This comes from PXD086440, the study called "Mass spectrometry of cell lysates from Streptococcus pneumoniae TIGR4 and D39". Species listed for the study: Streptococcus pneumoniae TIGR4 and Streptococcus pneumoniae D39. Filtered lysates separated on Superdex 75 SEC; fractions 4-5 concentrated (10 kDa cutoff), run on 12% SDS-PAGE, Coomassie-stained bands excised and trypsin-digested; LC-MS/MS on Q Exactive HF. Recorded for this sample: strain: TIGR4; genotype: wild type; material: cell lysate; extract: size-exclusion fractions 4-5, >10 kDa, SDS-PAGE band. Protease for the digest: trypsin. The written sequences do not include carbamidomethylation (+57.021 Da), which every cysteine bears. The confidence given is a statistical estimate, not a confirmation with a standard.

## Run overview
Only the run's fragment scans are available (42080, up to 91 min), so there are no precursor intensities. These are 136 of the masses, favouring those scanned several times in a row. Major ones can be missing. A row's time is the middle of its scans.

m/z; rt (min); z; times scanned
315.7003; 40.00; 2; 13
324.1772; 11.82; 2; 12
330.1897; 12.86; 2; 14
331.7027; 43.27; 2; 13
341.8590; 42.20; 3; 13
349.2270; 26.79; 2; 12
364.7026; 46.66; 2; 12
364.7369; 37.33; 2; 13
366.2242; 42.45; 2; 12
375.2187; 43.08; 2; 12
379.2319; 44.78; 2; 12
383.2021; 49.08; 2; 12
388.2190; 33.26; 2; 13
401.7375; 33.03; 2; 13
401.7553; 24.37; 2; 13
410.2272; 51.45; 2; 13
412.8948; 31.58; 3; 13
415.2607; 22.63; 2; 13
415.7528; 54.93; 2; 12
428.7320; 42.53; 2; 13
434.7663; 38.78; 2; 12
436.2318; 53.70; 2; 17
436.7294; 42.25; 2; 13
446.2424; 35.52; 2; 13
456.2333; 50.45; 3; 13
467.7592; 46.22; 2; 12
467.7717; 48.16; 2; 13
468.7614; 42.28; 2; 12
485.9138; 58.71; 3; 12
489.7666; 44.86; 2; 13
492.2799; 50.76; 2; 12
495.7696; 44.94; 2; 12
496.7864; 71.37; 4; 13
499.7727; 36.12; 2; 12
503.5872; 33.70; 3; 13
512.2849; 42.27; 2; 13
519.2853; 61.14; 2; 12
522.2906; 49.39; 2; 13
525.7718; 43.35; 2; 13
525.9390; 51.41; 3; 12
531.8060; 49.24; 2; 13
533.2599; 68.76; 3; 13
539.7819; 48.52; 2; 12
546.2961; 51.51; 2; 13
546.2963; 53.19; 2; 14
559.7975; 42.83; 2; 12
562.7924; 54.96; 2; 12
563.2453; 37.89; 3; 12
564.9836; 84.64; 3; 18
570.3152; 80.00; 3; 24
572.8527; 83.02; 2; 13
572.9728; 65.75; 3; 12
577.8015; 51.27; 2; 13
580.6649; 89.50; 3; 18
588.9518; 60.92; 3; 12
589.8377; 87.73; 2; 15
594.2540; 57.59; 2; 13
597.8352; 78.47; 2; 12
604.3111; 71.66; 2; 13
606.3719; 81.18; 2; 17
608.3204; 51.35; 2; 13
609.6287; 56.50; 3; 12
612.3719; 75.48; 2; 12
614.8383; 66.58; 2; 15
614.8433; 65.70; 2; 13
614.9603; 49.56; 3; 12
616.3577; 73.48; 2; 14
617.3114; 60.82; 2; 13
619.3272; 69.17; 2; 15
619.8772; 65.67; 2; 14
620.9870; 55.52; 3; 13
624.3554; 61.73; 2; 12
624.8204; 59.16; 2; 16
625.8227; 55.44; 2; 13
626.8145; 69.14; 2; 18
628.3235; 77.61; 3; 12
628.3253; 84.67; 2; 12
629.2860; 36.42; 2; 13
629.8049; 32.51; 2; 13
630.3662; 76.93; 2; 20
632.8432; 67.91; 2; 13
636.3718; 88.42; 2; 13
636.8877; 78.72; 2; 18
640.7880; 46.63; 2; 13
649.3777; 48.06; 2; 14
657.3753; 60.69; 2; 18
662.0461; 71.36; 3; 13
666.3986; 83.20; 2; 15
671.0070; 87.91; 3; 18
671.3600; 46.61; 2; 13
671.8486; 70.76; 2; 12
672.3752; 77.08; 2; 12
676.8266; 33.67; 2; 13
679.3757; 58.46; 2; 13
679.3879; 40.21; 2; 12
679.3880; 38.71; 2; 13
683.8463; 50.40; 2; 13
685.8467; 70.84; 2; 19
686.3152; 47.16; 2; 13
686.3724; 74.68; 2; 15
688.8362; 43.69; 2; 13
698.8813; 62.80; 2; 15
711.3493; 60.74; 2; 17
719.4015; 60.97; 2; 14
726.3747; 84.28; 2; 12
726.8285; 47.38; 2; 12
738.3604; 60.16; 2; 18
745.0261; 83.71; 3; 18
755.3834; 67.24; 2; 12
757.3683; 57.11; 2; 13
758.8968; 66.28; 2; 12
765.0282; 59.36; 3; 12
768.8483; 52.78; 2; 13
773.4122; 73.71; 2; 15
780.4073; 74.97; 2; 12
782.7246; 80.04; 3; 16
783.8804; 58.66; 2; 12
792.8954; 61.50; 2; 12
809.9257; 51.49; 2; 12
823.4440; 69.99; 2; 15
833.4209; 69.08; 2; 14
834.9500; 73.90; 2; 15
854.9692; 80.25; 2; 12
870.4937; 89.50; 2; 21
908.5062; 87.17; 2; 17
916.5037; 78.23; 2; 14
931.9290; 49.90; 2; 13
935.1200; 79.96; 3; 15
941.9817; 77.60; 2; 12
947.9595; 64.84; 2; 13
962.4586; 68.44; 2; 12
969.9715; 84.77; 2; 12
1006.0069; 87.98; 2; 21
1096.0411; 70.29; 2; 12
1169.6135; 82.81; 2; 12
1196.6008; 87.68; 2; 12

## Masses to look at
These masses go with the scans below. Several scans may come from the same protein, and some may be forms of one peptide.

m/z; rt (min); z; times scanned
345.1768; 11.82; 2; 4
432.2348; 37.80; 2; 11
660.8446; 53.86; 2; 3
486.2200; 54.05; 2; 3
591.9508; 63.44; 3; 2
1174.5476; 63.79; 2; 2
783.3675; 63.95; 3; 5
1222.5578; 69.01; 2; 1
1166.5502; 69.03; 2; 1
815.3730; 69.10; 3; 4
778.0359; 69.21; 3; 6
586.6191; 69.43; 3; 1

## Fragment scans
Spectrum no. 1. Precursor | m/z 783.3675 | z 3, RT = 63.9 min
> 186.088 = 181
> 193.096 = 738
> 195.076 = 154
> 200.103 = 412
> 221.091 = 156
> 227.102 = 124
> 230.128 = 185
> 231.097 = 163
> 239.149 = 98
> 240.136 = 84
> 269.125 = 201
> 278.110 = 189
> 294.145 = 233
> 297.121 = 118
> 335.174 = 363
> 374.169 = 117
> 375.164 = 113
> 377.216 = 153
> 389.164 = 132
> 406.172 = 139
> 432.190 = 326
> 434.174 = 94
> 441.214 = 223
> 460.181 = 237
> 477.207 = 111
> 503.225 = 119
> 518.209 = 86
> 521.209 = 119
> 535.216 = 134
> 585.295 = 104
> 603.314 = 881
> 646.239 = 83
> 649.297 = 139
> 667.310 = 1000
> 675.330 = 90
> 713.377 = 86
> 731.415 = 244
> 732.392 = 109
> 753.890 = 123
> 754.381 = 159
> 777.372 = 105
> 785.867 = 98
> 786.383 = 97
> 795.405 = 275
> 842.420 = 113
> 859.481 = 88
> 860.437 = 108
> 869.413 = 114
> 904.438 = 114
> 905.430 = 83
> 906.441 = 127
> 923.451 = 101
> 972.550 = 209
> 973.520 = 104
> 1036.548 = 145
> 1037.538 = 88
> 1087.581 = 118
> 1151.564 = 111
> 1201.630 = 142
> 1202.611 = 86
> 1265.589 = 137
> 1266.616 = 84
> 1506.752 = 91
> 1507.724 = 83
Ranking:
1. AAGYNATETGFNDLQKPEFM(+15.99)K [0.99]
Protein: NADH oxidase (nox, A0A0H2UQZ4)
Ion assignments:
m/z 667.310: y5
m/z 603.314: y5-CH4SO
m/z 200.103: b3
m/z 795.405: y6
m/z 460.181: b5-NH3
m/z 294.145: y2
m/z 441.214: y3
m/z 972.550: y8-CH4SO
m/z 377.216: y3-CH4SO
m/z 1036.548: y8
m/z 406.172: int(AGYN)
m/z 649.297: b7
m/z 389.164: int(TETG)
m/z 906.441: y7-NH3
m/z 1087.581: y9-CH4SO
m/z 374.169: int(PEF)
m/z 477.207: b5
m/z 1151.564: y9
m/z 777.372: precursor-H2O 3+
m/z 923.451: y7
m/z 785.867: y13 2+
m/z 1506.752: y13-CH4SO

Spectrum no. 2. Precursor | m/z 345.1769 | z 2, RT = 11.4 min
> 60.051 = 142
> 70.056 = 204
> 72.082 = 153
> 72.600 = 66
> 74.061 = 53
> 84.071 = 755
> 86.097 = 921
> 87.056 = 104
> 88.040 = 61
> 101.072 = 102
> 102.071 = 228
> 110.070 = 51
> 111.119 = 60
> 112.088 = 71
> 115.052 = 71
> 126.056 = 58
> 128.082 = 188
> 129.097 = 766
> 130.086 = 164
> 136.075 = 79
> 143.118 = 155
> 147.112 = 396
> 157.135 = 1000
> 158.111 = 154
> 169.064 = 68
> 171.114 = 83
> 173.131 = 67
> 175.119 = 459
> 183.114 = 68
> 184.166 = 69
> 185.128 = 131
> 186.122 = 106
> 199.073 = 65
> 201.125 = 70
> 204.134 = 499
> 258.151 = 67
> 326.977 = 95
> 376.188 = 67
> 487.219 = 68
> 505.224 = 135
Ranking:
1. AIEGDGK [0.95]
Protein: NADH oxidase (nox, A0A0H2UQZ4)
Ion assignments:
m/z 157.135: a2
m/z 86.097: Imm-L/I
m/z 204.134: y2
m/z 147.112: y1
m/z 130.086: y1-NH3
m/z 505.224: y5
m/z 185.128: b2
m/z 186.122: y2-H2O
m/z 88.040: Imm-D

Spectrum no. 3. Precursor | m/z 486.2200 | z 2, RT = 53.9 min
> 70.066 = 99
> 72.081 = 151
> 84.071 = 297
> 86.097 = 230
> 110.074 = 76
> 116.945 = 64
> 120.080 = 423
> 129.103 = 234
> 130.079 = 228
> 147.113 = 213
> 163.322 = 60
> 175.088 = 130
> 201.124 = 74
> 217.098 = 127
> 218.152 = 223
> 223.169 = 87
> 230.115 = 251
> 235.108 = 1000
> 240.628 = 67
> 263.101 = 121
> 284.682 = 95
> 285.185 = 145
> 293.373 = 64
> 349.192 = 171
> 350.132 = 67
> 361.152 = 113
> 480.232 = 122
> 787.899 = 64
Ranking:
1. DFTQMMAK [0.99]
Protein: NADH oxidase (nox, A0A0H2UQZ4)
Ion assignments:
m/z 235.108: a2
m/z 120.080: Imm-F
m/z 230.115: int(TQ)
m/z 129.103: y1-H2O
m/z 218.152: y2
m/z 147.113: y1
m/z 349.192: y3
m/z 480.232: y4
m/z 263.101: b2
m/z 201.124: y2-NH3

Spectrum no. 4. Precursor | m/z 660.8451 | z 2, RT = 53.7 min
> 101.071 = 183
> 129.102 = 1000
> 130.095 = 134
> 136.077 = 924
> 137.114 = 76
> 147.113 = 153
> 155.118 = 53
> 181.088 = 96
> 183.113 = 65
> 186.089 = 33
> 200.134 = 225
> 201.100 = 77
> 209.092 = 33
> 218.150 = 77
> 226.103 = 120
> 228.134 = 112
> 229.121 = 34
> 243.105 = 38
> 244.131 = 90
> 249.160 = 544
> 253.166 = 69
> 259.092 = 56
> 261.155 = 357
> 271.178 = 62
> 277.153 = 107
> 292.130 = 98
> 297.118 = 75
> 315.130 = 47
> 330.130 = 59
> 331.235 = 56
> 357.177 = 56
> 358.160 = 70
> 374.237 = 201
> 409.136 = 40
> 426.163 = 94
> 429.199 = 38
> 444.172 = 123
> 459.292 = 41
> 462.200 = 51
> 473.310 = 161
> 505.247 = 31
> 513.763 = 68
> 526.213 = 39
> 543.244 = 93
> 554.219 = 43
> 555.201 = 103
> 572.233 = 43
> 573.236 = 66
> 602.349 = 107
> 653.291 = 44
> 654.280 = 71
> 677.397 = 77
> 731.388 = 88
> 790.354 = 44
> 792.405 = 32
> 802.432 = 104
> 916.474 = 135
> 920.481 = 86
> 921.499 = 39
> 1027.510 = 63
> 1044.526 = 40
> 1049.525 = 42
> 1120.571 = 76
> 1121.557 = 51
Ranking:
1. LYQNAEEVINK [0.99]
Protein: NADH oxidase (nox, A0A0H2UQZ4)
Ion assignments:
m/z 129.102: y1-H2O
m/z 136.077: Imm-Y
m/z 249.160: a2
m/z 261.155: y2
m/z 374.237: y3
m/z 101.071: Imm-Q
m/z 473.310: y4
m/z 147.113: y1
m/z 916.474: y8
m/z 444.172: int(NAEE)
m/z 228.134: int(IN)
m/z 277.153: b2
m/z 602.349: y5
m/z 802.432: y7
m/z 292.130: int(YQ)
m/z 244.131: y2-NH3
m/z 731.388: y6
m/z 297.118: int(NAE-H2O)
m/z 358.160: int(EEV)
m/z 513.763: y9-H2O 2+
m/z 1027.510: y9-NH3
m/z 330.130: int(AEE)
m/z 259.092: int(EE)
m/z 315.130: int(NAE)
m/z 1044.526: y9
m/z 429.199: int(AEEV)
Likely interfering peptide: AKAEGADFAQLAK (2+), giving y2 218.150, b3 271.178, y3 331.235, y4 459.292, y6 677.397, y9 920.481, y10 1049.525

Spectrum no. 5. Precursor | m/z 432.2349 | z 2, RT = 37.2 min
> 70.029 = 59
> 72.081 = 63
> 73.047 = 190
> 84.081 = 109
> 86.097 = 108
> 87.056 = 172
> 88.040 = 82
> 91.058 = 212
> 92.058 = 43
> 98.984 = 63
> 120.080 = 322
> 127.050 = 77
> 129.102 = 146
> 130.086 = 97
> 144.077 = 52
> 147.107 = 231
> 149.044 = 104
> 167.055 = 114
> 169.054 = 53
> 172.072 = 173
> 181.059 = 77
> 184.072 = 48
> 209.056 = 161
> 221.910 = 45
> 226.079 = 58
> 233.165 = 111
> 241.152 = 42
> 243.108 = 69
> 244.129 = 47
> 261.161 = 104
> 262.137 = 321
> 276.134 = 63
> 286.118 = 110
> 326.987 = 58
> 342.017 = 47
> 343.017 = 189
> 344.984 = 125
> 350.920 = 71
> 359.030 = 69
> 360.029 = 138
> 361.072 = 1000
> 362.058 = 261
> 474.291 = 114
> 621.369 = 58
Ranking:
1. NGAFLVDK [0.99]
Protein: NADH oxidase (nox, A0A0H2UQZ4)
Ion assignments:
m/z 120.080: Imm-F
m/z 262.137: y2
m/z 172.072: b2
m/z 87.056: a1
m/z 129.102: y1-H2O
m/z 474.291: y4
m/z 84.081: Imm-K-NH3
m/z 86.097: Imm-L/I
m/z 130.086: y1-NH3
m/z 88.040: Imm-D
m/z 243.108: b3
m/z 72.081: Imm-V
m/z 276.134: int(GAF)
m/z 621.369: y5
m/z 226.079: b3-NH3
m/z 144.077: a2
m/z 244.129: y2-H2O

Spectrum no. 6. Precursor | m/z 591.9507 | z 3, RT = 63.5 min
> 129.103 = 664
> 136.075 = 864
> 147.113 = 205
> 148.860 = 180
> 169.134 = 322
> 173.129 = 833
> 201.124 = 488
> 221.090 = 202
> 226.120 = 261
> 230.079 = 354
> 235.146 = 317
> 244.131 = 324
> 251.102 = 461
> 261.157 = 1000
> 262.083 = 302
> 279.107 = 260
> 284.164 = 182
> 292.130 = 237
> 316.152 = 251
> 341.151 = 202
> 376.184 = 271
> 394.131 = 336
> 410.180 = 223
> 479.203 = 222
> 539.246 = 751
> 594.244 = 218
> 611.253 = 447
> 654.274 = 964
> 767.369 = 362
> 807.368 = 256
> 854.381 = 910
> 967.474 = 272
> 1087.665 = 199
Ranking:
1. VYM(+15.99)NSPVLSIDYDNK [0.99]
Protein: NADH oxidase (nox, A0A0H2UQZ4)
Ion assignments:
m/z 261.157: y2
m/z 654.274: y5
m/z 854.381: y7
m/z 136.075: Imm-Y
m/z 173.129: int(LS-CO)
m/z 539.246: y4
m/z 129.103: y1-H2O
m/z 201.124: int(LS)
m/z 611.253: b5
m/z 767.369: y6
m/z 230.079: int(DN)
m/z 244.131: y2-NH3
m/z 235.146: a2
m/z 967.474: y8
m/z 376.184: y3
m/z 807.368: b7
m/z 316.152: int(SID)
m/z 410.180: b3
m/z 147.113: y1

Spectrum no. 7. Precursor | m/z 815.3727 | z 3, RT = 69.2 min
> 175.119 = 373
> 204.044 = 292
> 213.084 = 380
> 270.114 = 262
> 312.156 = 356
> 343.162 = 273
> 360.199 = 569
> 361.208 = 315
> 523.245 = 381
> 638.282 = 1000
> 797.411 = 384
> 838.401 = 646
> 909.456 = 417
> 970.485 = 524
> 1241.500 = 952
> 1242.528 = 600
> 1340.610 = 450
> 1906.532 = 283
Ranking:
1. QETSIPDVYAVGDCATVYDNAR [0.90]
Protein: NADH oxidase (nox, A0A0H2UQZ4)
Ion assignments:
m/z 638.282: y5
m/z 1241.500: y11
m/z 838.401: y7
m/z 360.199: y3
m/z 1340.610: y12
m/z 909.456: y8
m/z 175.119: y1
m/z 312.156: int(PDV)
m/z 343.162: int(AVGD)

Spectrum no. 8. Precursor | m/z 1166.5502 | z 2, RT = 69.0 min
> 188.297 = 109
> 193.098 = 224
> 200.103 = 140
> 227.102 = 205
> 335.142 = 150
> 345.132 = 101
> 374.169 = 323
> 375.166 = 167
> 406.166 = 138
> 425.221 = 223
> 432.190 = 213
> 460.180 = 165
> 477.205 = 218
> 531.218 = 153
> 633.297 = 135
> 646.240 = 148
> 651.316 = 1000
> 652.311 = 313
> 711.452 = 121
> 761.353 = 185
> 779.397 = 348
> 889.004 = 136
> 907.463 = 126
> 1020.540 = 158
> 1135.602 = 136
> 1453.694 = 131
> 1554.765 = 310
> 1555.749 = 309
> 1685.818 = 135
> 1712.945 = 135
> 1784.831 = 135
Compared with scan 1, this peptide measures about 15.99 Da lighter. The peaks in common include that scan's b3 and b5. Moved by the same mass: scan 1's y3 to 425.221, y5 to 651.316, y6 to 779.397, y7 to 907.463, y8 to 1020.540.
Ranking:
1. AAGYNATETGFNDLQKPEFMK [0.99]
Protein: NADH oxidase (nox, A0A0H2UQZ4)
Ion assignments:
m/z 651.316: y5
m/z 779.397: y6
m/z 374.169: int(PEF)
m/z 1554.765: y13
m/z 425.221: y3
m/z 477.205: b5
m/z 227.102: int(PE)
m/z 460.180: b5-NH3
m/z 1020.540: y8
m/z 531.218: b6-NH3
m/z 200.103: b3
m/z 406.166: int(AGYN)
m/z 1135.602: y9
m/z 633.297: y5-H2O
m/z 1784.831: y15
m/z 1453.694: y12
m/z 907.463: y7

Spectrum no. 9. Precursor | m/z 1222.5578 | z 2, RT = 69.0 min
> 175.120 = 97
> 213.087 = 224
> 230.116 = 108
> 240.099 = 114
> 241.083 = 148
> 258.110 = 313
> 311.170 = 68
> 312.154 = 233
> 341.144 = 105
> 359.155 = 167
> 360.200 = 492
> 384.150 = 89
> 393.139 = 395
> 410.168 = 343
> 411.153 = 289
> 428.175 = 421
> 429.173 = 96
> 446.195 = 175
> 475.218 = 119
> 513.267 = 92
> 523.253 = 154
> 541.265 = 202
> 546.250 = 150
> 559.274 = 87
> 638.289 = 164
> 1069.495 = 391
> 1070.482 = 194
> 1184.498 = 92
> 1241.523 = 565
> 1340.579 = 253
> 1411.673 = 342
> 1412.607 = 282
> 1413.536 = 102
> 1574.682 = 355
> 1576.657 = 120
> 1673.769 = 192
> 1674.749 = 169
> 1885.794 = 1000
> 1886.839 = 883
Same neutral mass as scan 7, in a different charge state and at about the same time. Recurring here: that scan's y1, y3, y5 and y11.
Ranking:
1. QETSIPDVYAVGDCATVYDNAR [0.99]
Protein: NADH oxidase (nox, A0A0H2UQZ4)
Ion assignments:
m/z 1241.523: y11
m/z 360.200: y3
m/z 428.175: b4-H2O
m/z 393.139: int(YDN)
m/z 1574.682: y14
m/z 258.110: b2
m/z 1340.579: y12
m/z 312.154: int(PDV)
m/z 213.087: int(PD)
m/z 541.265: b5-H2O
m/z 1673.769: y15
m/z 446.195: b4
m/z 359.155: b3
m/z 638.289: y5
m/z 241.083: b2-NH3
m/z 475.218: y4
m/z 240.099: b2-H2O
m/z 230.116: a2
m/z 341.144: b3-H2O
m/z 175.120: y1
m/z 1184.498: y10
m/z 559.274: b5

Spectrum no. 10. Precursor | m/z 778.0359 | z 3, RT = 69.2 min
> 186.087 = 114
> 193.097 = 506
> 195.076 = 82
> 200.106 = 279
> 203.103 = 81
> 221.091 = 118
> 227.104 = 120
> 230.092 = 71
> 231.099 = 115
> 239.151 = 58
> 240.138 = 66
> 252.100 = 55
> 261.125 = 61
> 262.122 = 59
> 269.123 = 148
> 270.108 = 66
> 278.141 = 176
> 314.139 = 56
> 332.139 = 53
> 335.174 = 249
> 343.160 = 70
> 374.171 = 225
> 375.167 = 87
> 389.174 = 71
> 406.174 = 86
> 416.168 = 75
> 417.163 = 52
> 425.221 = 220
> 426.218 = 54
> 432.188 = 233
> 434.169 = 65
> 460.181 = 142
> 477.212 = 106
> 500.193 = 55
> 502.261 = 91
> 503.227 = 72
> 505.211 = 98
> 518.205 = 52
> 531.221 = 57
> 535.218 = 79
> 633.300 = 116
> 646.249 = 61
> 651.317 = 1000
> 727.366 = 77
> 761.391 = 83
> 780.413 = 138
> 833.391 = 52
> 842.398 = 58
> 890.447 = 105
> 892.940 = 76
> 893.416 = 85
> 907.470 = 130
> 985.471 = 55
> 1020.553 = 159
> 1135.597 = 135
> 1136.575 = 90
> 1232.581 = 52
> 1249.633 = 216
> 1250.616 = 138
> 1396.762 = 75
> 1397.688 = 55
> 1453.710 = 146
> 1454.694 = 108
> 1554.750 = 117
Same neutral mass as scan 8, at another charge and at about the same time. Recurring here: scan 8's b5, y3, y5, y7, y8, y9, y12 and y13.
Ranking:
1. AAGYNATETGFNDLQKPEFMK [0.99]
Protein: NADH oxidase (nox, A0A0H2UQZ4)
Ion assignments:
m/z 651.317: y5
m/z 193.097: int(GY-CO)
m/z 200.106: b3
m/z 374.171: int(PEF)
m/z 425.221: y3
m/z 1249.633: y10
m/z 1020.553: y8
m/z 269.123: y4-NH3 2+
m/z 1453.710: y12
m/z 460.181: b5-NH3
m/z 1135.597: y9
m/z 907.470: y7
m/z 227.104: int(PE)
m/z 221.091: int(GY)
m/z 1554.750: y13
m/z 633.300: y5-H2O
m/z 231.099: int(TE)
m/z 186.087: int(NA)
m/z 477.212: b5
m/z 890.447: y7-NH3
m/z 505.211: int(PEFM)
m/z 502.261: y8-NH3 2+
m/z 406.174: int(AGYN)
m/z 761.391: y6-H2O
m/z 203.103: int(TE-CO)
m/z 727.366: y12 2+
m/z 892.940: y15 2+
m/z 343.160: int(NDL)
m/z 434.169: int(GFND)
m/z 261.125: y2-NH3
m/z 842.398: y14 2+
m/z 531.221: b6-NH3
m/z 985.471: y17 2+
m/z 1232.581: y10-NH3
m/z 833.391: y14-H2O 2+

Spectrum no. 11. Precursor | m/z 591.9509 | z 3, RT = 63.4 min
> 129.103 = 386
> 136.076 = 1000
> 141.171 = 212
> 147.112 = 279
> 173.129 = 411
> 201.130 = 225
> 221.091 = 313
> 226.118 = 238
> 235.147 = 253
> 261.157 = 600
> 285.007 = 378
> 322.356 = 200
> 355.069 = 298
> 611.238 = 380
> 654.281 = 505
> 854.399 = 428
Same precursor as scan 6 and at about the same time. Shared peaks include that scan's b5, y1, y2, y5 and y7.
Ranking:
1. VYM(+15.99)NSPVLSIDYDNK [0.90]
Protein: NADH oxidase (nox, A0A0H2UQZ4)
Ion assignments:
m/z 136.076: Imm-Y
m/z 261.157: y2
m/z 654.281: y5
m/z 854.399: y7
m/z 129.103: y1-H2O
m/z 611.238: b5
m/z 147.112: y1
m/z 235.147: a2

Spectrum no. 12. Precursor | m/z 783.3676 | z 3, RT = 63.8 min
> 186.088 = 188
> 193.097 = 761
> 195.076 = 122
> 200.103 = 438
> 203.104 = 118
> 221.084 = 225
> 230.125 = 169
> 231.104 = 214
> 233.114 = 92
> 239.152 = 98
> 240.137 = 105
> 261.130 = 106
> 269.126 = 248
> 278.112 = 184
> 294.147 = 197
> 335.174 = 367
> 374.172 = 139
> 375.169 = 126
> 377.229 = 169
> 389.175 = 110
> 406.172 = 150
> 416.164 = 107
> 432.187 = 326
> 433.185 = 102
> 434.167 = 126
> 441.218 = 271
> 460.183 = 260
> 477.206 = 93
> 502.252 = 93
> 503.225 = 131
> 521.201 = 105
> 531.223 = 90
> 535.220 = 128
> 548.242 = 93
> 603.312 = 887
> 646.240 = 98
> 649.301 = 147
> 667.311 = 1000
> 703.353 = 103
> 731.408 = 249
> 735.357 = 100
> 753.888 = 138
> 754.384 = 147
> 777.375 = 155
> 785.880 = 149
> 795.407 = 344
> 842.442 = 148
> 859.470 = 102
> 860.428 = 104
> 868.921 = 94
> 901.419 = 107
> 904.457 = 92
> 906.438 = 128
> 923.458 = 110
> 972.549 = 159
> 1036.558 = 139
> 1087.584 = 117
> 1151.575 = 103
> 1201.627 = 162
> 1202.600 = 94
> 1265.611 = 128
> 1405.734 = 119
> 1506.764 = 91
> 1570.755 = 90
The same precursor as scan 1 and at about the same time. Recurring here: that scan's b5, y2, y3, y5, y6, y7, y9 and y13 2+.
Ranking:
1. AAGYNATETGFNDLQKPEFM(+15.99)K [0.99]
Protein: NADH oxidase (nox, A0A0H2UQZ4)
Ion assignments:
m/z 667.311: y5
m/z 603.312: y5-CH4SO
m/z 200.103: b3
m/z 795.407: y6
m/z 441.218: y3
m/z 460.183: b5-NH3
m/z 731.408: y6-CH4SO
m/z 294.147: y2
m/z 1201.627: y10-CH4SO
m/z 972.549: y8-CH4SO
m/z 406.172: int(AGYN)
m/z 785.880: y13 2+
m/z 374.172: int(PEF)
m/z 906.438: y7-NH3
m/z 1265.611: y10
m/z 434.167: int(GFND)
m/z 923.458: y7
m/z 1151.575: y9
m/z 703.353: y12-CH4SO 2+
m/z 859.470: y7-CH4SO
m/z 735.357: y12 2+
m/z 548.242: b6
m/z 477.206: b5
m/z 1506.764: y13-CH4SO
m/z 531.223: b6-NH3
m/z 1570.755: y13

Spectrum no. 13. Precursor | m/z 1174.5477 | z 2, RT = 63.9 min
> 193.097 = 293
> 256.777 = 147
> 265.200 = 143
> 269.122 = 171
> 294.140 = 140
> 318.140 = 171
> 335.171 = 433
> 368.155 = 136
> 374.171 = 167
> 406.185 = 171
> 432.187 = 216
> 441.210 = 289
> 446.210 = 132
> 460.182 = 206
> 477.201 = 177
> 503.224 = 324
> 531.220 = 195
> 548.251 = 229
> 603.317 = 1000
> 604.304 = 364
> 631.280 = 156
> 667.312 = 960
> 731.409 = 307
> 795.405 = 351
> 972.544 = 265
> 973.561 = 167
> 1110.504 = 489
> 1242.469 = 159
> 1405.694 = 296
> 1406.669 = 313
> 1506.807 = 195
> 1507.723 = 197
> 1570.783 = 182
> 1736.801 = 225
Same neutral mass as scan 12, in a different charge state and at about the same time. Shared peaks include that scan's b5, b6, y3, y5, y6 and y13.
Ranking:
1. AAGYNATETGFNDLQKPEFM(+15.99)K [0.90]
Protein: NADH oxidase (nox, A0A0H2UQZ4)
Ion assignments:
m/z 603.317: y5-CH4SO
m/z 667.312: y5
m/z 795.405: y6
m/z 731.409: y6-CH4SO
m/z 441.210: y3
m/z 972.544: y8-CH4SO
m/z 548.251: b6
m/z 460.182: b5-NH3
m/z 531.220: b6-NH3
m/z 1570.783: y13
m/z 477.201: b5
m/z 374.171: int(PEF)
m/z 631.280: b7-H2O

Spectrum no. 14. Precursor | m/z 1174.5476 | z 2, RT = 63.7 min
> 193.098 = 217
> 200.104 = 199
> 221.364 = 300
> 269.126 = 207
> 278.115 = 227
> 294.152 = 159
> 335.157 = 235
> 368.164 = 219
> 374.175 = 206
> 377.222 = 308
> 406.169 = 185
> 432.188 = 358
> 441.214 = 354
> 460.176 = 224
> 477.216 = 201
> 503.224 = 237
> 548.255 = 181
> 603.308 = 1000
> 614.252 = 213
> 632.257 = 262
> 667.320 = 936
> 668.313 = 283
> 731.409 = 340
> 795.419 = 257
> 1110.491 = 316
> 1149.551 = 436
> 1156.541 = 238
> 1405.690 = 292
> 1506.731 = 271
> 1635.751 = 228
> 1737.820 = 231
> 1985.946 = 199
The same neutral mass as scan 1, at another charge and at about the same time. Shared peaks include that scan's b3, b5, y2, y5 and y6.
Ranking:
1. AAGYNATETGFNDLQKPEFM(+15.99)K [0.90]
Protein: NADH oxidase (nox, A0A0H2UQZ4)
Ion assignments:
m/z 667.320: y5
m/z 377.222: y3-CH4SO
m/z 795.419: y6
m/z 374.175: int(PEF)
m/z 477.216: b5
m/z 200.104: b3
m/z 1985.946: y17
m/z 548.255: b6
m/z 294.152: y2

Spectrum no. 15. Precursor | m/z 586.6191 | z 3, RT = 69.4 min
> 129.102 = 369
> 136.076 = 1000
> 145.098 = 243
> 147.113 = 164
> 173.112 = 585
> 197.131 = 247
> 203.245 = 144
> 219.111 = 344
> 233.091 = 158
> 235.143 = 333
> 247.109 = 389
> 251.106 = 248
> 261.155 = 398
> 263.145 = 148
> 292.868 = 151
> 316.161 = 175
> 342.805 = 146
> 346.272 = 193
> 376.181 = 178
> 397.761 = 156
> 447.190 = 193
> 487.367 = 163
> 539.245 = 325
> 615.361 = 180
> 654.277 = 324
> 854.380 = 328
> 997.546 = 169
Compared with scan 6, this peptide measures about 15.99 Da lighter. Recurring here: scan 6's y1, y2, y3, y4, y5 and y7.
Ranking:
1. VYMNSPVLSIDYDNK [0.90]
Protein: NADH oxidase (nox, A0A0H2UQZ4)
Ion assignments:
m/z 136.076: Imm-Y
m/z 261.155: y2
m/z 129.102: y1-H2O
m/z 235.143: a2
m/z 854.380: y7
m/z 539.245: y4
m/z 654.277: y5
m/z 376.181: y3
m/z 147.113: y1

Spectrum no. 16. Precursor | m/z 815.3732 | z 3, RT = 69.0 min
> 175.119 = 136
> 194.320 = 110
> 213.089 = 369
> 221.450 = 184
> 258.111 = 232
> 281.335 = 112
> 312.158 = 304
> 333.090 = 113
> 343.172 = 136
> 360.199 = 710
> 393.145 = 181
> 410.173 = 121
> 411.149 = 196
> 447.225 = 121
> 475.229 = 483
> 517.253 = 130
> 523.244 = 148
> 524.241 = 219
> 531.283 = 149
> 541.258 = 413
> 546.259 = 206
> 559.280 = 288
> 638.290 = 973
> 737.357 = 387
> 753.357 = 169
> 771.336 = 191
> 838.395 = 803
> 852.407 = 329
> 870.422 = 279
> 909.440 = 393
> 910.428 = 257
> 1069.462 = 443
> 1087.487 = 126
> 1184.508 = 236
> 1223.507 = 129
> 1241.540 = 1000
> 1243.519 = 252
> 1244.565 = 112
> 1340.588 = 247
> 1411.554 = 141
The same precursor as scan 7 and at about the same time. The peaks in common include that scan's y1, y3, y5, y7, y8 and y12.
Ranking:
1. QETSIPDVYAVGDCATVYDNAR [0.99]
Protein: NADH oxidase (nox, A0A0H2UQZ4)
Ion assignments:
m/z 1241.540: y11
m/z 638.290: y5
m/z 838.395: y7
m/z 360.199: y3
m/z 475.229: y4
m/z 1069.462: y9
m/z 541.258: b5-H2O
m/z 909.440: y8
m/z 737.357: y6
m/z 213.089: int(PD)
m/z 852.407: b8-H2O
m/z 312.158: int(PDV)
m/z 559.280: b5
m/z 870.422: b8
m/z 1340.588: y12
m/z 1184.508: y10
m/z 258.111: b2
m/z 546.259: int(PDVYA)
m/z 343.172: y3-NH3
m/z 175.119: y1
m/z 1223.507: y11-H2O
m/z 1087.487: b10-NH3
m/z 333.090: int(GDC)

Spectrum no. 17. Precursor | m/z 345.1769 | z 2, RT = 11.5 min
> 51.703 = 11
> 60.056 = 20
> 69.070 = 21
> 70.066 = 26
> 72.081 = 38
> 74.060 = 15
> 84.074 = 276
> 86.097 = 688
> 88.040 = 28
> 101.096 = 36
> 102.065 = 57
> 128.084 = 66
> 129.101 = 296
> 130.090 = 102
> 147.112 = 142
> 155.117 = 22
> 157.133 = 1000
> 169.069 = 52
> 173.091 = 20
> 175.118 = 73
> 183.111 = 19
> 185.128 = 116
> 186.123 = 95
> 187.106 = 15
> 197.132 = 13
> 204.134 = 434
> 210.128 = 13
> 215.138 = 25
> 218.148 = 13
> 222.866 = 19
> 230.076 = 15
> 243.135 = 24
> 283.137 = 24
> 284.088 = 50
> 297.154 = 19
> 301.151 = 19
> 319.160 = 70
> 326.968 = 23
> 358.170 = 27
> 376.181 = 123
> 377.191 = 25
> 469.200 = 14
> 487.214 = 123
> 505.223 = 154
The same precursor as scan 2 and at about the same time. Recurring here: scan 2's b2, y1, y2 and y5.
Ranking:
1. AIEGDGK [0.99]
Protein: NADH oxidase (nox, A0A0H2UQZ4)
Ion assignments:
m/z 157.133: a2
m/z 86.097: Imm-L/I
m/z 204.134: y2
m/z 129.101: y1-H2O
m/z 505.223: y5
m/z 147.112: y1
m/z 376.181: y4
m/z 487.214: y5-H2O
m/z 185.128: b2
m/z 186.123: y2-H2O
m/z 319.160: y3
m/z 88.040: Imm-D
m/z 358.170: y4-H2O
m/z 215.138: int(IE-CO)
m/z 243.135: int(IE)
m/z 301.151: y3-H2O
m/z 187.106: y2-NH3
m/z 230.076: int(GDG)

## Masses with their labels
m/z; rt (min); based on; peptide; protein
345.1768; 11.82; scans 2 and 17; AIEGDGK; nox
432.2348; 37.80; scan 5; NGAFLVDK; nox
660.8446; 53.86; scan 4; LYQNAEEVINK; nox
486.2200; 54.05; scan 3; DFTQMMAK; nox
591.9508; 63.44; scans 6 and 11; VYM(+15.99)NSPVLSIDYDNK; nox
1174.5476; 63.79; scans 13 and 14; AAGYNATETGFNDLQKPEFM(+15.99)K; nox
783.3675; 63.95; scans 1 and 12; AAGYNATETGFNDLQKPEFM(+15.99)K; nox
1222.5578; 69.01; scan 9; QETSIPDVYAVGDCATVYDNAR; nox
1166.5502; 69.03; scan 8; AAGYNATETGFNDLQKPEFMK; nox
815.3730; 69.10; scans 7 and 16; QETSIPDVYAVGDCATVYDNAR; nox
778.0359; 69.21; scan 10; AAGYNATETGFNDLQKPEFMK; nox
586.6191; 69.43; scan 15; VYMNSPVLSIDYDNK; nox

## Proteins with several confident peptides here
- Scans 1, 2, 3, 4, 5, 6, 7, 8, 9, 10, 11, 12, 13, 14, 15, 16 and 17: 7 peptides of NADH oxidase (nox, A0A0H2UQZ4). These scans cover residues 75-89, 144-154, 205-212, 229-235, 273-280, 282-303 and 361-381 of its 459 residues.